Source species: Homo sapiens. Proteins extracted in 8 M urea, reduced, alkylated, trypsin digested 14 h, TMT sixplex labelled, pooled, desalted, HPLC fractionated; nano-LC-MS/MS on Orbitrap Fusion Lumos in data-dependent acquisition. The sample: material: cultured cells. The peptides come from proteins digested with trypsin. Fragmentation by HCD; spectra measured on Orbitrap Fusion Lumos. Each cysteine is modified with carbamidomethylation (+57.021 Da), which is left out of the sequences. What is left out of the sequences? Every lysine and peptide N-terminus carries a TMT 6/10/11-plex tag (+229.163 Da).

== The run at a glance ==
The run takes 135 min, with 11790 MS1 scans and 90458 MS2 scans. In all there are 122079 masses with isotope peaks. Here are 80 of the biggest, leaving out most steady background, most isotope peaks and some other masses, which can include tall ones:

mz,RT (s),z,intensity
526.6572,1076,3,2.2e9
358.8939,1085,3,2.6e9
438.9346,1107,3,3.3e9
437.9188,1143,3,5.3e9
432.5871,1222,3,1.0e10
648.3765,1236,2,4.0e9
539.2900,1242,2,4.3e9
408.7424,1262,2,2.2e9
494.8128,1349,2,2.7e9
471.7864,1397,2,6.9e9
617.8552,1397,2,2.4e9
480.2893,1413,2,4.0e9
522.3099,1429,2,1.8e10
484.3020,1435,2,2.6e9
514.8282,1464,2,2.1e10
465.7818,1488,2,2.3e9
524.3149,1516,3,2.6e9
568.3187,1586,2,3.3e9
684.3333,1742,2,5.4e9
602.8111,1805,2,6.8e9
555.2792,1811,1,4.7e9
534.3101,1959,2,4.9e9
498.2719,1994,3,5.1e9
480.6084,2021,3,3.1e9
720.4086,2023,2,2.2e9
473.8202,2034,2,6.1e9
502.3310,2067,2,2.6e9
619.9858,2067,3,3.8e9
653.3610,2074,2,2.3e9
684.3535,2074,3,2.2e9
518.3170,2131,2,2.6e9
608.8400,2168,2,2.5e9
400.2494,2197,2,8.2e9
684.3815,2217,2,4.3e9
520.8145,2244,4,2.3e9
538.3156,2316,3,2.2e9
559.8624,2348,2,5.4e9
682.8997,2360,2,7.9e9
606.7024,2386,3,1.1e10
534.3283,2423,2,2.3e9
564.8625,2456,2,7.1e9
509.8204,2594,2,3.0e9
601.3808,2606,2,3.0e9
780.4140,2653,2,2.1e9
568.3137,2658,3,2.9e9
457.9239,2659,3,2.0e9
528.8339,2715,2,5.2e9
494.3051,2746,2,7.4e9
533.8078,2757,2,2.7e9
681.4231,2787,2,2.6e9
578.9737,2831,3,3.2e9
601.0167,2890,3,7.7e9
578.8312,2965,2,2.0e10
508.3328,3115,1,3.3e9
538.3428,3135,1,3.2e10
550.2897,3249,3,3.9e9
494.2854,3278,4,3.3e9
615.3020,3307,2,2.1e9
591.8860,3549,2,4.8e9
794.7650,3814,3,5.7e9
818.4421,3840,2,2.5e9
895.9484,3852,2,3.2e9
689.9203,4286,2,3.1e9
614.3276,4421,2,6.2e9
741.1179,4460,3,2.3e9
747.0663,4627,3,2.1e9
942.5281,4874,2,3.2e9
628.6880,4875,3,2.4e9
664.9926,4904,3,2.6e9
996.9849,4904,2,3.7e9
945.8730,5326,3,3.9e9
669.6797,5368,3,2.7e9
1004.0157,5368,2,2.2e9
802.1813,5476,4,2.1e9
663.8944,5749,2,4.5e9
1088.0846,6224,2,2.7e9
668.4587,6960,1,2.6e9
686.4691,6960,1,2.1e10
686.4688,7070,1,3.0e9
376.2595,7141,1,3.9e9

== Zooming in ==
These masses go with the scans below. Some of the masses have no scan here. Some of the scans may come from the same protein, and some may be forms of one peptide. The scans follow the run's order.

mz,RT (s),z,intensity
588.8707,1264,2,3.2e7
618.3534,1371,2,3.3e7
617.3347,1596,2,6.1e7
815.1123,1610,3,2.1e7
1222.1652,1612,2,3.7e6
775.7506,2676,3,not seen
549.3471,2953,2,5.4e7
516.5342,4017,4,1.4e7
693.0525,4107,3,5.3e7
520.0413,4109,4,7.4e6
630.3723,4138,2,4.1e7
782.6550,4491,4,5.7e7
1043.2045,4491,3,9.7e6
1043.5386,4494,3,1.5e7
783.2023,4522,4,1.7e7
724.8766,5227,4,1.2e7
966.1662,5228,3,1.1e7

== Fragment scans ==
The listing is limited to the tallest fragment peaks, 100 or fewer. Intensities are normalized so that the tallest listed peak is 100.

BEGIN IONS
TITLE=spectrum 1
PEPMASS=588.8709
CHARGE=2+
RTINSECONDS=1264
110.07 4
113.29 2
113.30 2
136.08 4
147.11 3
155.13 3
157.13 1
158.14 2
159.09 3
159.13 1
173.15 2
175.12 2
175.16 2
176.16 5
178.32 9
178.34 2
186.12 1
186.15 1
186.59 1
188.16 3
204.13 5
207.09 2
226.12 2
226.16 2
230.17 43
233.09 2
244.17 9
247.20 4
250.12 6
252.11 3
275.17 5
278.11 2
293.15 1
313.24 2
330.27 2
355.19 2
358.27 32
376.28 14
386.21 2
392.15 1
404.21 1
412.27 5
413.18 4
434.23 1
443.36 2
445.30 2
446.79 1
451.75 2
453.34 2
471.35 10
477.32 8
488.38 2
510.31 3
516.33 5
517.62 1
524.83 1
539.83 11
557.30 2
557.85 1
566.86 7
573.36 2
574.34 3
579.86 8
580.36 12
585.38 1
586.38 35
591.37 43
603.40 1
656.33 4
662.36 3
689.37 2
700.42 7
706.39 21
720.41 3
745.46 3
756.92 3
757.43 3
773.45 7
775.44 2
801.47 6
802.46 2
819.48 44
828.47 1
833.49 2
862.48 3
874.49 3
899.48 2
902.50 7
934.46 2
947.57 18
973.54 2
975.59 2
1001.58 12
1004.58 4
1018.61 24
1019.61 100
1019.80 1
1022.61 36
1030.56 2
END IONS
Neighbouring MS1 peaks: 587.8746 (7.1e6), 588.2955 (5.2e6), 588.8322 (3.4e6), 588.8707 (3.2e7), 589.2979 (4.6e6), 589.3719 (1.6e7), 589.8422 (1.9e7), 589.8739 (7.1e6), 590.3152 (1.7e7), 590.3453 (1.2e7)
First choice: unknown

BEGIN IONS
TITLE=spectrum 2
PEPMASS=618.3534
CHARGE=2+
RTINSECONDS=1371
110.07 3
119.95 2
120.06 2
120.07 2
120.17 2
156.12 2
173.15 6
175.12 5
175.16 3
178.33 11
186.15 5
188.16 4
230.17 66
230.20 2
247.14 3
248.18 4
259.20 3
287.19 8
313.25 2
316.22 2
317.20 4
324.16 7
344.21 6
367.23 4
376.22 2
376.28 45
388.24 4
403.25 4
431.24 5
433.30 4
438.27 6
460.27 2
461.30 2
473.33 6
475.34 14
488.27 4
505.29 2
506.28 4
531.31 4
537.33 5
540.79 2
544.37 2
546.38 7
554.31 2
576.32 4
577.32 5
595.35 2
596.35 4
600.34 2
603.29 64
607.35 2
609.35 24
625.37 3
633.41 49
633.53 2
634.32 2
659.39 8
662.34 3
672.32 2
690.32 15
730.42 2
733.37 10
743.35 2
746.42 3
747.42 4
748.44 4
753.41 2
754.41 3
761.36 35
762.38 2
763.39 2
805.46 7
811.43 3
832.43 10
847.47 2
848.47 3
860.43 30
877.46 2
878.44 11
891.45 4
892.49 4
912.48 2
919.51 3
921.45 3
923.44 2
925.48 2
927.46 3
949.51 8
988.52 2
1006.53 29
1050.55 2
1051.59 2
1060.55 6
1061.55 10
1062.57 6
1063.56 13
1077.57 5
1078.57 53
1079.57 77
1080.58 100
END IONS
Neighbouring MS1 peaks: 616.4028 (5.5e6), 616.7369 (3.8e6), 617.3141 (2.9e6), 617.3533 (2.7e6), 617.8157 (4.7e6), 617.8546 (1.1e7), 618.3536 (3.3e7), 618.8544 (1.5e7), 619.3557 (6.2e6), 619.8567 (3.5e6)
First choice: GGSGDSAVK
Conf.: 0.99
From: Eukaryotic translation initiation factor 3 subunit H (EIF3H, O15372)
Ions assigned: 230.17 = whole tag; 259.20 = a1; 287.19 = b1; 316.22 = a2; 344.21 = b2; 376.28 = y1; 403.25 = a3; 431.24 = b3; 460.27 = a4; 475.34 = y2; 488.27 = b4; 546.38 = y3; 603.29 = b5; 609.35 = parent-H2O(2+); 633.41 = y4; 672.32 = b6-H2O; 690.32 = b6; 730.42 = y5-H2O; 733.37 = a7; 743.35 = b7-H2O; 748.44 = y5; 761.36 = b7; 805.46 = y6; 832.43 = a8; 860.43 = b8; 892.49 = y7; 949.51 = y8
Likely co-fragmented peptide: SATSPEGK (2+, m/z 617.86): 388.24 = b2; 433.30 = y2; 576.32 = b4; 659.39 = y4; 746.42 = y5; 847.47 = y6

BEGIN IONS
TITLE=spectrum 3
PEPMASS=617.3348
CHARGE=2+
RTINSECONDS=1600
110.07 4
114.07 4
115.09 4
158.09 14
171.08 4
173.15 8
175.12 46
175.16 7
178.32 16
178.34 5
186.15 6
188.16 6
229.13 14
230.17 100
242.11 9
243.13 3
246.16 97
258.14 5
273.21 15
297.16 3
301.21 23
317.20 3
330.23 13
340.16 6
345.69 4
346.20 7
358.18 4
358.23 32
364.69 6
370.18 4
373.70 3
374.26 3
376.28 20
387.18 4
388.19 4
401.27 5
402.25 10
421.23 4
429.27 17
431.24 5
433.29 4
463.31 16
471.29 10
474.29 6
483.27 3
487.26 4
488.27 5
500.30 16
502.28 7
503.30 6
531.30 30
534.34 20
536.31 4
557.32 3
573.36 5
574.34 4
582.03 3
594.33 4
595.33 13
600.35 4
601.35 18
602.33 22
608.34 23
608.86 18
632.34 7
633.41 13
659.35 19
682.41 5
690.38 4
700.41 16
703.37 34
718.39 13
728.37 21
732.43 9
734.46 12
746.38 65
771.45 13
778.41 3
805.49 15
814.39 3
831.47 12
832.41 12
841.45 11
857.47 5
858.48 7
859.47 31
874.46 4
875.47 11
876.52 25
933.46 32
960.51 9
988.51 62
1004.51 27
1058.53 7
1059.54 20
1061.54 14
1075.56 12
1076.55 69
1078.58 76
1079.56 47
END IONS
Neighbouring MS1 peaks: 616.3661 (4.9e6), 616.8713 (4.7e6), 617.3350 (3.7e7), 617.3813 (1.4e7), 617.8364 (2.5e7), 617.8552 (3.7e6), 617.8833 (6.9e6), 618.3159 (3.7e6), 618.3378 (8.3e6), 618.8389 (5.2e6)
First choice: ATEAGSLEAR
Conf.: 0.99
From: Rho guanine nucleotide exchange factor 2 (ARHGEF2, Q92974)
Ions assigned: 158.09 = y1-NH3; 175.12 = y1; 229.13 = y2-NH3; 230.17 = whole tag; 243.13 = int(LE); 246.16 = y2; 258.14 = int(GSL); 273.21 = a1; 301.21 = b1; 374.26 = a2; 387.18 = int(GSLE); 402.25 = b2; 503.30 = a3; 531.30 = b3; 602.33 = b4; 608.34 = parent-H2O(2+); 632.34 = y6; 659.35 = b5; 703.37 = y7; 718.39 = a6; 728.37 = b6-H2O; 746.38 = b6; 814.39 = y8-H2O; 832.41 = y8; 841.45 = b7-H2O; 859.47 = b7; 933.46 = y9; 960.51 = a8; 988.51 = b8; 1059.54 = b9

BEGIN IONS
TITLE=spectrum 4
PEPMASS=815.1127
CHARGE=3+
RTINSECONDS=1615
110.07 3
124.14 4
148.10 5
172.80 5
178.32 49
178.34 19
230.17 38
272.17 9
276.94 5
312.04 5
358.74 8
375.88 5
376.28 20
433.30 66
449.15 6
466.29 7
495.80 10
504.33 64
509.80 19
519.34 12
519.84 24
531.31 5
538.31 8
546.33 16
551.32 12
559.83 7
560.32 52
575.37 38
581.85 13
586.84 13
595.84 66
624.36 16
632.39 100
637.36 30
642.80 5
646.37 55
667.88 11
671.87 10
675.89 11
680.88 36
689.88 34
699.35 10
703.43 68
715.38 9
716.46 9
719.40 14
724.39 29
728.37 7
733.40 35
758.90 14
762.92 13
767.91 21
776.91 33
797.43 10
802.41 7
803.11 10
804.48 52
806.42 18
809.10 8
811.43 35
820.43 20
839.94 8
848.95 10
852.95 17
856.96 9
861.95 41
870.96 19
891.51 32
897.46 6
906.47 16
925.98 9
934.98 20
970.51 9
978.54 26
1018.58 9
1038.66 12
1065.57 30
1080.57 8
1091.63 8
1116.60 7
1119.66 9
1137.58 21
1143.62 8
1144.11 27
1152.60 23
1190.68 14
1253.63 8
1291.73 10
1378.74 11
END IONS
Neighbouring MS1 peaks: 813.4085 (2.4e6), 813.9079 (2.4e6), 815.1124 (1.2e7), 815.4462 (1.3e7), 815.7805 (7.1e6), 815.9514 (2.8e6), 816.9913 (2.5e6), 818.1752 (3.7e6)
First choice: KEGTGSTATSSSSTAGAAGK
Conf.: 0.99
From: Eukaryotic translation initiation factor 3 subunit H (EIF3H, O15372)
Ions assigned: 230.17 = whole tag; 358.74 = b2(2+); 376.28 = y1; 433.30 = y2; 466.29 = b5(2+); 504.33 = y3; 509.80 = b6(2+); 551.32 = b7-H2O(2+); 560.32 = b7(2+); 575.37 = y4; 586.84 = b8-H2O(2+); 595.84 = b8(2+); 632.39 = y5; 637.36 = b9-H2O(2+); 646.37 = b9(2+); 680.88 = b10-H2O(2+); 689.88 = b10(2+); 703.43 = y6; 716.46 = b2; 724.39 = b11-H2O(2+); 733.40 = b11(2+); 767.91 = b12-H2O(2+); 776.91 = b12(2+); 804.48 = y7; 809.10 = parent-H2O(3+); 811.43 = b13-H2O(2+); 820.43 = b13(2+); 861.95 = b14-H2O(2+); 870.96 = b14(2+); 891.51 = y8; 906.47 = b15(2+); 925.98 = b16-H2O(2+); 934.98 = b16(2+); 970.51 = b17(2+); 978.54 = y9; 1065.57 = y10; 1152.60 = y11; 1190.68 = b8; 1291.73 = b9; 1378.74 = b10

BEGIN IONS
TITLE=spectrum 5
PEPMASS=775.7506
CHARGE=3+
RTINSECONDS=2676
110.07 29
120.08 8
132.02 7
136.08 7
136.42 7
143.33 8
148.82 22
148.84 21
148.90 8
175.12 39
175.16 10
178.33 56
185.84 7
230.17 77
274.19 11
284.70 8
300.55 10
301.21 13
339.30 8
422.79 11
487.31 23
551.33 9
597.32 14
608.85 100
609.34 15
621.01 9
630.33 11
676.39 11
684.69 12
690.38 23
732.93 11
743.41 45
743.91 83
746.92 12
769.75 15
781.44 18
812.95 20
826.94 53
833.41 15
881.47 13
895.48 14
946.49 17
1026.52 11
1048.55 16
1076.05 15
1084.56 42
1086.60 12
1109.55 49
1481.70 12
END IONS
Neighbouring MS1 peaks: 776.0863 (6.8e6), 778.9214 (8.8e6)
First choice: ASVKEQDYLCHVYVR
Conf.: 0.99
From: Synaptobrevin homolog YKT6 (YKT6, O15498)
Ions assigned: 110.07 = imm. H; 136.08 = imm. Y; 175.12 = y1; 230.17 = whole tag; 274.19 = y2; 301.21 = b1; 422.79 = b4(2+); 487.31 = b3; 551.33 = b6(2+); 608.85 = b7(2+); 690.38 = b8(2+); 746.92 = b9(2+); 769.75 = parent-H2O(3+); 826.94 = b10(2+); 833.41 = y6; 895.48 = b11(2+); 946.49 = y7; 1026.52 = b13(2+); 1076.05 = b14(2+); 1109.55 = y8; 1481.70 = y11

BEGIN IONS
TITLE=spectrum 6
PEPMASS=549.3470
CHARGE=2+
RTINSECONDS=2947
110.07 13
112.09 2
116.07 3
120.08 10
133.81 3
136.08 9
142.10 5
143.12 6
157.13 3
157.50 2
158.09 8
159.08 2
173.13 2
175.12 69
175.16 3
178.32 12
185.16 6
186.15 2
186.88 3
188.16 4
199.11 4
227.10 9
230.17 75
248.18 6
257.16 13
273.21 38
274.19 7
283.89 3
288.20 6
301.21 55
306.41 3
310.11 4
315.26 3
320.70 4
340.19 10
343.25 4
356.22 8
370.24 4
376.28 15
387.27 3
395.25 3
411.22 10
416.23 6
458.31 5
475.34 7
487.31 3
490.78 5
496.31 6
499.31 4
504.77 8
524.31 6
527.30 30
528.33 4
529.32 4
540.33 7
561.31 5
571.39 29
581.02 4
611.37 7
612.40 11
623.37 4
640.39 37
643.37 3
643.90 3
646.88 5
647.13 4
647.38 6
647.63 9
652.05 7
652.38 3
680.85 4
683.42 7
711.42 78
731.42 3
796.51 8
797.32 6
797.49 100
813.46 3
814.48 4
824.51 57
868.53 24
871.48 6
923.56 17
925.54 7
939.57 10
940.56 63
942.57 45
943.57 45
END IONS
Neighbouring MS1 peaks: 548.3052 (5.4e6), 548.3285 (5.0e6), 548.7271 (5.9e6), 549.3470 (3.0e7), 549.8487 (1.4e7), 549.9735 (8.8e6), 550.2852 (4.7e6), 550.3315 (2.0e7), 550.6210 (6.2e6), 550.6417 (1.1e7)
First choice: APELALVR
Conf.: 0.99
From: 1-phosphatidylinositol 4,5-bisphosphate phosphodiesterase delta-3 (PLCD3, Q8N3E9)
Ions assigned: 112.09 = imm. R-NH3; 158.09 = y1-NH3; 175.12 = y1; 199.11 = int(PE-CO); 227.10 = int(PE); 230.17 = whole tag; 257.16 = y2-NH3; 273.21 = a1; 274.19 = y2; 301.21 = b1; 340.19 = int(PEL); 370.24 = y3-NH3; 387.27 = y3; 411.22 = int(PELA); 458.31 = y4; 499.31 = a3; 524.31 = int(PELAL); 527.30 = b3; 571.39 = y5; 640.39 = b4; 711.42 = b5; 796.51 = a6; 797.49 = y7; 824.51 = b6

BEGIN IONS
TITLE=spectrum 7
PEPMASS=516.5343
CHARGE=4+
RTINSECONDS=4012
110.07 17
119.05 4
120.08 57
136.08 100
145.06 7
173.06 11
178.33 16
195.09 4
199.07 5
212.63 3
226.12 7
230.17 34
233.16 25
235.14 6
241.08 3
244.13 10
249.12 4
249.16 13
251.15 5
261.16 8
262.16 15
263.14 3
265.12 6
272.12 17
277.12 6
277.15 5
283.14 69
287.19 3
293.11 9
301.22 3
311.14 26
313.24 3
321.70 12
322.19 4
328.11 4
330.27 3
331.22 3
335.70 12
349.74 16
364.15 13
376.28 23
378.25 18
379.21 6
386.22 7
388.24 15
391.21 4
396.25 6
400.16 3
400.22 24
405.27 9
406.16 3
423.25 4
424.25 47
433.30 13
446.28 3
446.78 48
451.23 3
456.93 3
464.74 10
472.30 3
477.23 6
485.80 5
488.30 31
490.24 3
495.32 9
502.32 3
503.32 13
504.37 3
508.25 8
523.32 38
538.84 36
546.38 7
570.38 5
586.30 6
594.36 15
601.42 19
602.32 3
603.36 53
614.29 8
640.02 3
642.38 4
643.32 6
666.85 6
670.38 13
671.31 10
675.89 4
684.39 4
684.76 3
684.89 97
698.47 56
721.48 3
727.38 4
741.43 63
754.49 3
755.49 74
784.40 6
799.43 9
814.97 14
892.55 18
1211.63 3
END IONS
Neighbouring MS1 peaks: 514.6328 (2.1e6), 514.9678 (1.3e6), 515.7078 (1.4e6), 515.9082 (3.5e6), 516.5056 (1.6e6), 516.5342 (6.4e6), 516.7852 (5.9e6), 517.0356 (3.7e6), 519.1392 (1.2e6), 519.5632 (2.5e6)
First choice: unknown

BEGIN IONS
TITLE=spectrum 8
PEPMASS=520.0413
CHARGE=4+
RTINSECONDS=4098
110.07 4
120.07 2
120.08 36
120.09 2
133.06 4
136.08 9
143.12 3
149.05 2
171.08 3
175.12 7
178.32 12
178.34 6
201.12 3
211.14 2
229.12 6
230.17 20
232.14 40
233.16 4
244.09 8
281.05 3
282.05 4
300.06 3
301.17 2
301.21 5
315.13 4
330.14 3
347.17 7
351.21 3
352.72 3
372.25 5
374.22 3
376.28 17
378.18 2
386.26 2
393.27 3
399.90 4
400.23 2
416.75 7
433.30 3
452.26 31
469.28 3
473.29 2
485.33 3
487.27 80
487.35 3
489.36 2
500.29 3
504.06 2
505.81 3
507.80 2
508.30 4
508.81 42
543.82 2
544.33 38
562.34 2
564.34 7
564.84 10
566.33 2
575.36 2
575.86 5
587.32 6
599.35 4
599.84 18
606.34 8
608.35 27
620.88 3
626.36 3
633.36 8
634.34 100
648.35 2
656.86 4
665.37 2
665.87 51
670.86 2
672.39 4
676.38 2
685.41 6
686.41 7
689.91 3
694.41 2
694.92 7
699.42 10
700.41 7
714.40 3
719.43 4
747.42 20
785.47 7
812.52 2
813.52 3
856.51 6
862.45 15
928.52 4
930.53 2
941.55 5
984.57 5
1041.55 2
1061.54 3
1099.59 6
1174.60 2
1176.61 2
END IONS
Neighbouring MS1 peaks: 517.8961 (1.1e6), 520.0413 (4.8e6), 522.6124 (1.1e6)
First choice: AADFIDQALAQKN(deam)GR
Conf.: 0.99
From: Dual specificity protein phosphatase 3 (DUSP3, P51452)
Ions assigned: 120.08 = imm. F; 175.12 = y1; 201.12 = int(ID-CO); 229.12 = int(ID); 230.17 = whole tag; 232.14 = y2; 244.09 = int(DQ); 301.21 = b1; 315.13 = int(DQA); 330.14 = y3-NH3; 347.17 = y3; 352.72 = y4(2+); 372.25 = b2; 416.75 = y5(2+); 452.26 = y6(2+); 473.29 = int(KN(deam)); 487.27 = b3; 508.81 = y7(2+); 544.33 = y8(2+); 599.84 = y9-NH3(2+); 606.34 = a4; 608.35 = y9(2+); 634.34 = b4; 656.86 = y10-H2O(2+); 665.87 = y10(2+); 672.39 = int(AQKN(deam)); 719.43 = a5; 747.42 = b5; 862.45 = b6; 1061.54 = b8

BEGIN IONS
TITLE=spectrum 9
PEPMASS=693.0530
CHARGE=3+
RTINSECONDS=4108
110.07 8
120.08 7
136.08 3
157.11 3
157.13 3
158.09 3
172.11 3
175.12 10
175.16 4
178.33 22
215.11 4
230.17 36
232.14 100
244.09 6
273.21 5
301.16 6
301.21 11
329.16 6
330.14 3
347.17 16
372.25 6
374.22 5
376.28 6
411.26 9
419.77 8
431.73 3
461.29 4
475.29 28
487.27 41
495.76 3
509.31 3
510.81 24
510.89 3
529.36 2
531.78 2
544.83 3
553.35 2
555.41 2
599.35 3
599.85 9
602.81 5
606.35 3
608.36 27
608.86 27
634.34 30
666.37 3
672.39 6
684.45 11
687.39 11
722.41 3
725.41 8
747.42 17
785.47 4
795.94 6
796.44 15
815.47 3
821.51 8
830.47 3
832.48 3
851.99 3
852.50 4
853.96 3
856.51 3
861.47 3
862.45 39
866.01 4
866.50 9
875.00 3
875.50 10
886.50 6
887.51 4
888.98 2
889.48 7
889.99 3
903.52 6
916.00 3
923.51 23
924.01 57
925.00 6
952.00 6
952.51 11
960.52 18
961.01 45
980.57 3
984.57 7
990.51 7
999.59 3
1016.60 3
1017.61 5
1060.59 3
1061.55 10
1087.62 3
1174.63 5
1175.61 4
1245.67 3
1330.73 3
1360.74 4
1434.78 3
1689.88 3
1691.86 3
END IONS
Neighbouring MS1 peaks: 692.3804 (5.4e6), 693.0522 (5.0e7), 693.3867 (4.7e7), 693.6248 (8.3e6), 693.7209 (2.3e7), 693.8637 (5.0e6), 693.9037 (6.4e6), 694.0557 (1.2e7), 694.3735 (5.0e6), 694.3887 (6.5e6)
Same neutral mass as scan 8, in a different charge state and at about the same time. Recurring here: scan 8's b4, b5, b6, b8, y1, y2, y3 and y9(2+).
First choice: AADFIDQALAQKN(deam)GR
Conf.: 0.99
From: Dual specificity protein phosphatase 3 (DUSP3, P51452)
Ions assigned: 120.08 = imm. F; 157.11 = y1-H2O; 158.09 = y1-NH3; 175.12 = y1; 215.11 = y2-NH3; 230.17 = whole tag; 232.14 = y2; 244.09 = int(DQ); 273.21 = a1; 301.21 = b1; 329.16 = y3-H2O; 330.14 = y3-NH3; 347.17 = y3; 372.25 = b2; 487.27 = b3; 599.85 = y9-NH3(2+); 606.35 = a4; 608.36 = y9(2+); 608.86 = y9(2+) M+1; 634.34 = b4; 672.39 = int(AQKN(deam)); 722.41 = y11(2+); 747.42 = b5; 795.94 = y12(2+); 832.48 = y5; 862.45 = b6; 886.50 = y6-NH3; 888.98 = y14(2+); 903.52 = y6; 923.51 = b13(2+); 990.51 = b7; 1016.60 = y7; 1061.55 = b8; 1174.63 = b9; 1245.67 = b10; 1330.73 = y10

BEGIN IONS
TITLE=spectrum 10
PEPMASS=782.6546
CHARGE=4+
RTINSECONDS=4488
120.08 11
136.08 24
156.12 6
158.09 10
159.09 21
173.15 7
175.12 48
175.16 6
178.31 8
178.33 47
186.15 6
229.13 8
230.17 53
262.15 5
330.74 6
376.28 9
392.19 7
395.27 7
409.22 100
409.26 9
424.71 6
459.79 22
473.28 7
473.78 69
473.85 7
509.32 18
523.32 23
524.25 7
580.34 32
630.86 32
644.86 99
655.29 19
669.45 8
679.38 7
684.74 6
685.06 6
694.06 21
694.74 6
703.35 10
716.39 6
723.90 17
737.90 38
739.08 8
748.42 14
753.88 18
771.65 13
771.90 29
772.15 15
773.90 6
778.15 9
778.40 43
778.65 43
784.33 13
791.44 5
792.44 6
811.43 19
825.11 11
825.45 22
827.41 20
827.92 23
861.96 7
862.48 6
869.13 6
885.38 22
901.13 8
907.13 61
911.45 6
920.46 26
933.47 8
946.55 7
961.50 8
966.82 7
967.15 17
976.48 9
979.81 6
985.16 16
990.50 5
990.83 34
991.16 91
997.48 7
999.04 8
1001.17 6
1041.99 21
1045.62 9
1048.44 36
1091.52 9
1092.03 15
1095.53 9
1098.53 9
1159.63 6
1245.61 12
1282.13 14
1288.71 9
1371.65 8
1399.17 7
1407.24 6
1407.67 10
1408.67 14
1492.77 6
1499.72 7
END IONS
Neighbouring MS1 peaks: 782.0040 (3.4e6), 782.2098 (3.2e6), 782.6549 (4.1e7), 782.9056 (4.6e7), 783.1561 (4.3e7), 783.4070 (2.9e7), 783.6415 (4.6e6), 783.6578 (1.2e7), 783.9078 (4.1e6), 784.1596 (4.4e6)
First choice: TKEEVNEWFTKYTEMDYAR
Conf.: 0.99
From: mRNA turnover protein 4 homolog (MRTO4, Q9UKD2)
Ions assigned: 120.08 = imm. F; 136.08 = imm. Y; 158.09 = y1-NH3; 159.09 = imm. W; 175.12 = y1; 229.13 = y2-NH3; 230.17 = whole tag; 392.19 = y3-NH3; 409.22 = y3; 409.26 = b3(2+); 473.78 = b4(2+); 523.32 = b5(2+); 524.25 = y4; 580.34 = b6(2+); 644.86 = b7(2+); 655.29 = y5; 694.06 = b11(3+); 703.35 = y9(2+); 737.90 = b8(2+); 748.42 = b12(3+); 753.88 = y10(2+); 778.15 = parent-H2O(4+); 778.40 = parent-NH3(4+); 778.65 = parent-NH3(4+) M+1; 784.33 = y6; 811.43 = b9(2+); 825.11 = b14(3+); 825.45 = b14(3+) M+1; 827.41 = y11(2+); 827.92 = y11(2+) M+1; 861.96 = b10(2+); 885.38 = y7; 907.13 = b16(3+); 911.45 = y12-H2O(2+); 920.46 = y12(2+); 946.55 = b4; 961.50 = b17(3+); 985.16 = b18(3+); 1041.99 = y14(2+); 1048.44 = y8; 1091.52 = y15(2+); 1092.03 = y15(2+) M+1; 1288.71 = b7

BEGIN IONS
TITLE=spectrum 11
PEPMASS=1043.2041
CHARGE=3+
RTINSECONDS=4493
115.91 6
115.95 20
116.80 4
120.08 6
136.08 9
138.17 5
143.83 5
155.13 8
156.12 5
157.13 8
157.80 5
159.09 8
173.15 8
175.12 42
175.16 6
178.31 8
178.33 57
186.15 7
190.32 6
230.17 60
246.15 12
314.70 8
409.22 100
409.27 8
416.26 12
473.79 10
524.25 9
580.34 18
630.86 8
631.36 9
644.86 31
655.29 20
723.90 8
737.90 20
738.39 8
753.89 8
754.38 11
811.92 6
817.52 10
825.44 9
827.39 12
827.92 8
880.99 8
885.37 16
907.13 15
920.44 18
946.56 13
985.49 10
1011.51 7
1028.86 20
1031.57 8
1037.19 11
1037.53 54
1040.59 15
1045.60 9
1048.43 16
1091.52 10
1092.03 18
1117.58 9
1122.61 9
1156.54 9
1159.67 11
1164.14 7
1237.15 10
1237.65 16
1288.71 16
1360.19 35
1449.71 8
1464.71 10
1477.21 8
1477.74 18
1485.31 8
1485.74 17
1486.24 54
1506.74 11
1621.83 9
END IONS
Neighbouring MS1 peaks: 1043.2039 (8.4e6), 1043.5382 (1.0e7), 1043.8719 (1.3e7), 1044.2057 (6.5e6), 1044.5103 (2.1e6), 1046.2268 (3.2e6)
Same neutral mass as scan 10, at another charge and at about the same time. The peaks in common include scan 10's y3, y4, y5, y7, y8, y10(2+), y12(2+) and y15(2+).
First choice: TKEEVNEWFTKYTEMDYAR
Conf.: 0.99
From: mRNA turnover protein 4 homolog (MRTO4, Q9UKD2)
Ions assigned: 120.08 = imm. F; 136.08 = imm. Y; 159.09 = imm. W; 175.12 = y1; 230.17 = whole tag; 246.15 = y2; 409.22 = y3; 473.79 = b4(2+); 524.25 = y4; 580.34 = b6(2+); 644.86 = b7(2+); 655.29 = y5; 737.90 = b8(2+); 753.89 = y10(2+); 817.52 = b3; 885.37 = y7; 920.44 = y12(2+); 946.56 = b4; 1031.57 = b11-H2O(2+); 1037.19 = parent-H2O(3+); 1037.53 = parent-NH3(3+); 1040.59 = b11(2+); 1048.43 = y8; 1091.52 = y15(2+); 1092.03 = y15(2+) M+1; 1159.67 = b6; 1164.14 = b13-NH3(2+); 1237.15 = b14(2+); 1237.65 = b14(2+) M+1; 1288.71 = b7; 1360.19 = b16(2+); 1506.74 = y10

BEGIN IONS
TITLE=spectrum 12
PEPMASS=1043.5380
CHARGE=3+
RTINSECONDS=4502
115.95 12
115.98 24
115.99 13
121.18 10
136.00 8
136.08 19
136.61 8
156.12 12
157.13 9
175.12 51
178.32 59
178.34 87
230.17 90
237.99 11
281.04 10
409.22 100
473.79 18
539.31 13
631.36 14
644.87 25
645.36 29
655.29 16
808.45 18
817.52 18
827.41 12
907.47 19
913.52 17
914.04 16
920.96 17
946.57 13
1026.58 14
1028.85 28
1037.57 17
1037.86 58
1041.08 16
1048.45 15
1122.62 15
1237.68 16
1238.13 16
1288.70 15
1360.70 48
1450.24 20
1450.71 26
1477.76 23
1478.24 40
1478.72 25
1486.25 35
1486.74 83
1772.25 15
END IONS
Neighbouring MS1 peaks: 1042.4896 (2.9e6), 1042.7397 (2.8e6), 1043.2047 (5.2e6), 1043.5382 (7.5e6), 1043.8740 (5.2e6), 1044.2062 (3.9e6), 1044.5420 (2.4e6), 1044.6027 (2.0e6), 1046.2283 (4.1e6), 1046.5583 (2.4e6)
First choice: TKEEVNEWFTKYTEMDYAR via the M+1 peak
Conf.: 0.75
Also possible: TKEEVN(deam)EWFTKYTEMDYAR, 0.15
From: mRNA turnover protein 4 homolog (MRTO4, Q9UKD2)
Ions assigned under the best match: 136.08 = imm. Y; 175.12 = y1; 230.17 = whole tag; 409.22 = y3; 473.79 = b4(2+); 644.87 = b7(2+); 645.36 = b7(2+) M+1; 655.29 = y5; 817.52 = b3; 827.41 = y11(2+); 946.57 = b4; 1048.45 = y8; 1288.70 = b7

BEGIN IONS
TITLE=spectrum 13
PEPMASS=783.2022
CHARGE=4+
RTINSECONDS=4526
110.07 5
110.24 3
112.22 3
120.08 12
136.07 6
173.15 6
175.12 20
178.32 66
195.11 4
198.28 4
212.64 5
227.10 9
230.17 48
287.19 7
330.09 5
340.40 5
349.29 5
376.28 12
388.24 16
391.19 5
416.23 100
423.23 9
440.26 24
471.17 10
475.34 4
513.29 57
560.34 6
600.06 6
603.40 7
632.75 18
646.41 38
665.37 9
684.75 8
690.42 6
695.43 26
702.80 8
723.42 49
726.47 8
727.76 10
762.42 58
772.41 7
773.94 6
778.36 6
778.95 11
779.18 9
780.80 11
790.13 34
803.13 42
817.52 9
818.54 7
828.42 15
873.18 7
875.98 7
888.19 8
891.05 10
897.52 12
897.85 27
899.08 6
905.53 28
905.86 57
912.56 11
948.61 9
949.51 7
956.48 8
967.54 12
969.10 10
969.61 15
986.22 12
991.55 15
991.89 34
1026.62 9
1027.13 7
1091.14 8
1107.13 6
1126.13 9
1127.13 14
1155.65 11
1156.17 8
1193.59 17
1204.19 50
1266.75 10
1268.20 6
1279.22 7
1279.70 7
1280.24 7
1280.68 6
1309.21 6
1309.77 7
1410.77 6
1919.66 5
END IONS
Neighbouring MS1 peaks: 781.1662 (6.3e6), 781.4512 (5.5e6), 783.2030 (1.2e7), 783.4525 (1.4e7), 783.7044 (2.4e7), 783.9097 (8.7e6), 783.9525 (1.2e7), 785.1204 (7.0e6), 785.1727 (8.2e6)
First choice: GEPPLPEEDLSKLFKPPQPPAR
Conf.: 0.99
From: Eukaryotic translation initiation factor 3 subunit H (EIF3H, O15372)
Ions assigned: 120.08 = imm. F; 175.12 = y1; 195.11 = int(PP); 227.10 = int(EP); 230.17 = whole tag; 287.19 = b1; 388.24 = a2; 416.23 = b2; 423.23 = y4-NH3; 440.26 = y4; 471.17 = int(PEED); 513.29 = b3; 560.34 = y8(2+); 646.41 = y13(3+); 665.37 = y6; 684.75 = y14(3+); 690.42 = y10(2+); 695.43 = a5; 723.42 = b5; 727.76 = y15(3+); 762.42 = y7; 778.95 = parent-NH3(4+); 790.13 = b15(3+); 803.13 = y17(3+); 873.18 = y19(3+); 875.98 = b12(2+); 897.52 = b18(3+); 897.85 = b18(3+) M+1; 905.53 = y20(3+); 905.86 = y20(3+) M+1; 912.56 = y12(2+); 969.10 = y13(2+); 969.61 = y13(2+) M+1; 1026.62 = y14(2+); 1091.14 = y15(2+); 1193.59 = b9; 1204.19 = y17(2+); 1266.75 = y9

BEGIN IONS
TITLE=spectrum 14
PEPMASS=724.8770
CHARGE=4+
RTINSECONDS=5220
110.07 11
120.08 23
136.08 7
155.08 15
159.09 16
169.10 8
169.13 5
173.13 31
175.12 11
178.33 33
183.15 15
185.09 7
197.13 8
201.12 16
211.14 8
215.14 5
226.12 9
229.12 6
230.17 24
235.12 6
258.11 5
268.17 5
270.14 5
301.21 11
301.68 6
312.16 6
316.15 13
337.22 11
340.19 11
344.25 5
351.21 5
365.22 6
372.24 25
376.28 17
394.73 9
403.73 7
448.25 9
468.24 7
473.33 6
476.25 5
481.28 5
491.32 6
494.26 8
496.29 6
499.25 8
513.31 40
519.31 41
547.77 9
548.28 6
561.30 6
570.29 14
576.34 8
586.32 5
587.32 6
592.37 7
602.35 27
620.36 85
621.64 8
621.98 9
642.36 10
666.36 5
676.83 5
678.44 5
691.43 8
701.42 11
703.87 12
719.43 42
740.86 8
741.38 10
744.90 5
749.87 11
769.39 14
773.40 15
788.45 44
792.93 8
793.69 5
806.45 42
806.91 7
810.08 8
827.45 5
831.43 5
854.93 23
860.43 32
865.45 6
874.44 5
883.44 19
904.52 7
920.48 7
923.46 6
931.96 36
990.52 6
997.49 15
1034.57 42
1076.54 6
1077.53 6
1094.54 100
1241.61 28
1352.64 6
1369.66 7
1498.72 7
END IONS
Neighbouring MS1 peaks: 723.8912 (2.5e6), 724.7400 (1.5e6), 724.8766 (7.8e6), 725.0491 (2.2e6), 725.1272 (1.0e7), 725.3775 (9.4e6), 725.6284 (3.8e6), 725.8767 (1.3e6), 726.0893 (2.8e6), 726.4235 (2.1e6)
First choice: AAFTVSLDPGPLEQFPHSMEPQLR
Conf.: 0.99
From: mRNA turnover protein 4 homolog (MRTO4, Q9UKD2)
Ions assigned: 110.07 = imm. H; 120.08 = imm. F; 155.08 = int(PG); 173.13 = int(TV-CO); 175.12 = y1; 183.15 = int(PL-CO); 201.12 = int(TV); 211.14 = int(PL); 226.12 = int(PQ); 229.12 = int(LD); 230.17 = whole tag; 235.12 = int(PH); 258.11 = int(EQ); 268.17 = int(GPL); 301.21 = b1; 316.15 = int(SLD); 340.19 = int(PLE); 344.25 = a2; 365.22 = int(PGPL); 372.24 = b2; 468.24 = int(PLEQ); 491.32 = a3; 494.26 = int(PGPLE); 496.29 = y4-NH3; 499.25 = y8(2+); 513.31 = y4; 519.31 = b3; 547.77 = y9(2+); 570.29 = y14(3+); 592.37 = a4; 602.35 = b4-H2O; 620.36 = b4; 621.64 = y16(3+); 621.98 = y16(3+) M+1; 642.36 = y5; 676.83 = y11-NH3(2+); 691.43 = a5; 701.42 = b5-H2O; 719.43 = b5; 740.86 = y12-H2O(2+); 749.87 = y12(2+); 773.40 = y6; 788.45 = b6-H2O; 806.45 = b6; 854.93 = y14(2+); 860.43 = y7; 874.44 = y15-H2O(2+); 883.44 = y15(2+); 923.46 = y16-NH3(2+); 931.96 = y16(2+); 997.49 = y8; 1034.57 = b8; 1076.54 = y9-H2O; 1094.54 = y9; 1241.61 = y10; 1352.64 = y11-NH3; 1369.66 = y11; 1498.72 = y12

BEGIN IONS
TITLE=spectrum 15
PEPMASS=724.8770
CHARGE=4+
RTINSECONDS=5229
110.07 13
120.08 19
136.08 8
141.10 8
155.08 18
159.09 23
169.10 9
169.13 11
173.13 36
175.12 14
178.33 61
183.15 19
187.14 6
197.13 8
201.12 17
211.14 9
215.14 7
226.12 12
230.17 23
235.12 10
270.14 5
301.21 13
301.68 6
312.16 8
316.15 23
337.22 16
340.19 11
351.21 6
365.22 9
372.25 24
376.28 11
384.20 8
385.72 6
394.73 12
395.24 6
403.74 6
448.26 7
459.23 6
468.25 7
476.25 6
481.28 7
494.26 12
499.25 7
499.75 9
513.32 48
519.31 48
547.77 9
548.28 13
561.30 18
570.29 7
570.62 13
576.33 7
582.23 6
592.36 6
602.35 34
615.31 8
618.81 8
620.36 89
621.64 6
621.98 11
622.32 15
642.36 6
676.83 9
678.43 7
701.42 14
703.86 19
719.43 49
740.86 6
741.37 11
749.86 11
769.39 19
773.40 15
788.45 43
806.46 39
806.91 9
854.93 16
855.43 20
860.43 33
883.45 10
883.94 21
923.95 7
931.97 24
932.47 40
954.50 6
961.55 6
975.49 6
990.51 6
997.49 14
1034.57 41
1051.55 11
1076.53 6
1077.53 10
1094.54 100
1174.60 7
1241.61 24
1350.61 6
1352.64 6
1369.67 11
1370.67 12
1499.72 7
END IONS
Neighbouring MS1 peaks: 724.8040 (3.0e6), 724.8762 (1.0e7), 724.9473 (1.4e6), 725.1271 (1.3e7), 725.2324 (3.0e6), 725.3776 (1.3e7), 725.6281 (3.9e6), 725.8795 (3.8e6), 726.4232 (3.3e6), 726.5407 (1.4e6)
Same precursor as scan 14 and at about the same time. The peaks in common include scan 14's y10, y11, y12(2+), y14(2+), y14(3+), y15(2+), y16(2+) and y16(3+).
First choice: AAFTVSLDPGPLEQFPHSMEPQLR
Conf.: 0.99
From: mRNA turnover protein 4 homolog (MRTO4, Q9UKD2)
Ions assigned: 110.07 = imm. H; 120.08 = imm. F; 155.08 = int(PG); 173.13 = int(TV-CO); 175.12 = y1; 183.15 = int(PL-CO); 201.12 = int(TV); 211.14 = int(PL); 226.12 = int(PQ); 230.17 = whole tag; 235.12 = int(PH); 301.21 = b1; 316.15 = int(SLD); 340.19 = int(PLE); 365.22 = int(PGPL); 372.25 = b2; 468.25 = int(PLEQ); 494.26 = int(PGPLE); 499.25 = y8(2+); 499.75 = y8(2+) M+1; 513.32 = y4; 519.31 = b3; 547.77 = y9(2+); 570.29 = y14(3+); 570.62 = y14(3+) M+1; 582.23 = int(PHSME); 602.35 = b4-H2O; 615.31 = int(PLEQF); 620.36 = b4; 621.64 = y16(3+); 621.98 = y16(3+) M+1; 622.32 = int(PGPLEQ); 642.36 = y5; 676.83 = y11-NH3(2+); 701.42 = b5-H2O; 719.43 = b5; 740.86 = y12-H2O(2+); 749.86 = y12(2+); 773.40 = y6; 788.45 = b6-H2O; 806.46 = b6; 854.93 = y14(2+); 855.43 = y14(2+) M+1; 860.43 = y7; 883.45 = y15(2+); 883.94 = y15(2+) M+1; 931.97 = y16(2+); 932.47 = y16(2+) M+1; 997.49 = y8; 1034.57 = b8; 1076.53 = y9-H2O; 1077.53 = y9-NH3; 1094.54 = y9; 1241.61 = y10; 1352.64 = y11-NH3; 1369.67 = y11; 1370.67 = y11 M+1

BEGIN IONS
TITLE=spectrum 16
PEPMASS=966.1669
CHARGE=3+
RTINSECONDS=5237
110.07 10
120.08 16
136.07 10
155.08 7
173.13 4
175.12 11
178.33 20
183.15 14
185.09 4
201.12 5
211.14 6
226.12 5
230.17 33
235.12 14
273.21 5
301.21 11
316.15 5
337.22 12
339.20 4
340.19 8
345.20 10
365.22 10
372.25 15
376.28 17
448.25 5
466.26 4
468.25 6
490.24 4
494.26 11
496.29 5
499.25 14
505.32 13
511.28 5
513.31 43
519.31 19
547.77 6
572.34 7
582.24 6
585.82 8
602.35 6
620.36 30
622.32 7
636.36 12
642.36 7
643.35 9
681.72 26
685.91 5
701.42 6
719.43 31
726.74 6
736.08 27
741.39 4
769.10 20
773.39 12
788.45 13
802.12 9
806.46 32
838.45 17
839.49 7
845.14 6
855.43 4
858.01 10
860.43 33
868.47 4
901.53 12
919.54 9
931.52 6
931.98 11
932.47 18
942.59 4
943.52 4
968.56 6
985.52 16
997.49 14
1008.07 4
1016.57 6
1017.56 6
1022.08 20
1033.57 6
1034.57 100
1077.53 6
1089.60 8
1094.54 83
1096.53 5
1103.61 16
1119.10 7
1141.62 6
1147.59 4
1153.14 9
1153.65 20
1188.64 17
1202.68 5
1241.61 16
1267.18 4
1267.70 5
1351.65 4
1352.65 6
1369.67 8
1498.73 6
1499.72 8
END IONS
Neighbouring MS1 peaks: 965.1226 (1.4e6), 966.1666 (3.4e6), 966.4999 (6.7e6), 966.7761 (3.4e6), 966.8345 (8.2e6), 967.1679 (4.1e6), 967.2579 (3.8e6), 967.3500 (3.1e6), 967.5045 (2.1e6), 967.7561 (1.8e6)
The same neutral mass as scan 14, at another charge and at about the same time. Shared peaks include that scan's y8, y8(2+), y9, y9(2+), y10, y11, y12 and y16(2+).
First choice: AAFTVSLDPGPLEQFPHSMEPQLR
Conf.: 0.99
From: mRNA turnover protein 4 homolog (MRTO4, Q9UKD2)
Ions assigned: 110.07 = imm. H; 120.08 = imm. F; 155.08 = int(PG); 173.13 = int(TV-CO); 175.12 = y1; 183.15 = int(PL-CO); 201.12 = int(TV); 211.14 = int(PL); 226.12 = int(PQ); 230.17 = whole tag; 235.12 = int(PH); 273.21 = a1; 301.21 = b1; 316.15 = int(SLD); 339.20 = int(PQL); 340.19 = int(PLE); 365.22 = int(PGPL); 372.25 = b2; 468.25 = int(PLEQ); 490.24 = y8-H2O(2+); 494.26 = int(PGPLE); 496.29 = y4-NH3; 499.25 = y8(2+); 513.31 = y4; 519.31 = b3; 547.77 = y9(2+); 582.24 = int(PHSME); 602.35 = b4-H2O; 620.36 = b4; 622.32 = int(PGPLEQ); 642.36 = y5; 701.42 = b5-H2O; 719.43 = b5; 773.39 = y6; 788.45 = b6-H2O; 806.46 = b6; 860.43 = y7; 901.53 = b7-H2O; 919.54 = b7; 931.98 = y16(2+); 997.49 = y8; 1016.57 = b8-H2O; 1034.57 = b8; 1077.53 = y9-NH3; 1094.54 = y9; 1188.64 = b10; 1241.61 = y10; 1267.70 = b11-H2O; 1351.65 = y11-H2O; 1352.65 = y11-NH3; 1369.67 = y11; 1498.73 = y12; 1499.72 = y12 M+1

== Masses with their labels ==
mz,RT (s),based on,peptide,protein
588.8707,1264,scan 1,unlabelled,-
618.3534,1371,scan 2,GGSGDSAVK,EIF3H
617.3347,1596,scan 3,ATEAGSLEAR,ARHGEF2
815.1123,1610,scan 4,KEGTGSTATSSSSTAGAAGK,EIF3H
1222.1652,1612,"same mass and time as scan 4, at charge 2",KEGTGSTATSSSSTAGAAGK,EIF3H
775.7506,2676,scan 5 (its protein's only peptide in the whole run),ASVKEQDYLCHVYVR,YKT6 (rests on one peptide)
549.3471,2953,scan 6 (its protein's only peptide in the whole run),APELALVR,PLCD3 (rests on one peptide)
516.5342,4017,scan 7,unlabelled,-
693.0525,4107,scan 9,AADFIDQALAQKN(deam)GR,DUSP3
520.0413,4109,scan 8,AADFIDQALAQKN(deam)GR,DUSP3
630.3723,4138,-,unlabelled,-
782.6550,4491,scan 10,TKEEVNEWFTKYTEMDYAR,MRTO4
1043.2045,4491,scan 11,TKEEVNEWFTKYTEMDYAR,MRTO4
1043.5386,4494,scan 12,TKEEVNEWFTKYTEMDYAR via the M+1 peak (uncertain),MRTO4
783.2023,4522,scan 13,GEPPLPEEDLSKLFKPPQPPAR,EIF3H
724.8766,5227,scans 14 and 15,AAFTVSLDPGPLEQFPHSMEPQLR,MRTO4
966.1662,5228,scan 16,AAFTVSLDPGPLEQFPHSMEPQLR,MRTO4

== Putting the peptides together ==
- Scans 2, 4 and 13: 3 peptides of Eukaryotic translation initiation factor 3 subunit H (EIF3H, O15372). These scans cover residues 5-24, 29-37 and 292-313 of its 352 residues.
- Scans 10, 11, 12, 14, 15 and 16: 2 peptides of mRNA turnover protein 4 homolog (MRTO4, Q9UKD2). These scans cover residues 108-126 and 131-154 of its 239 residues.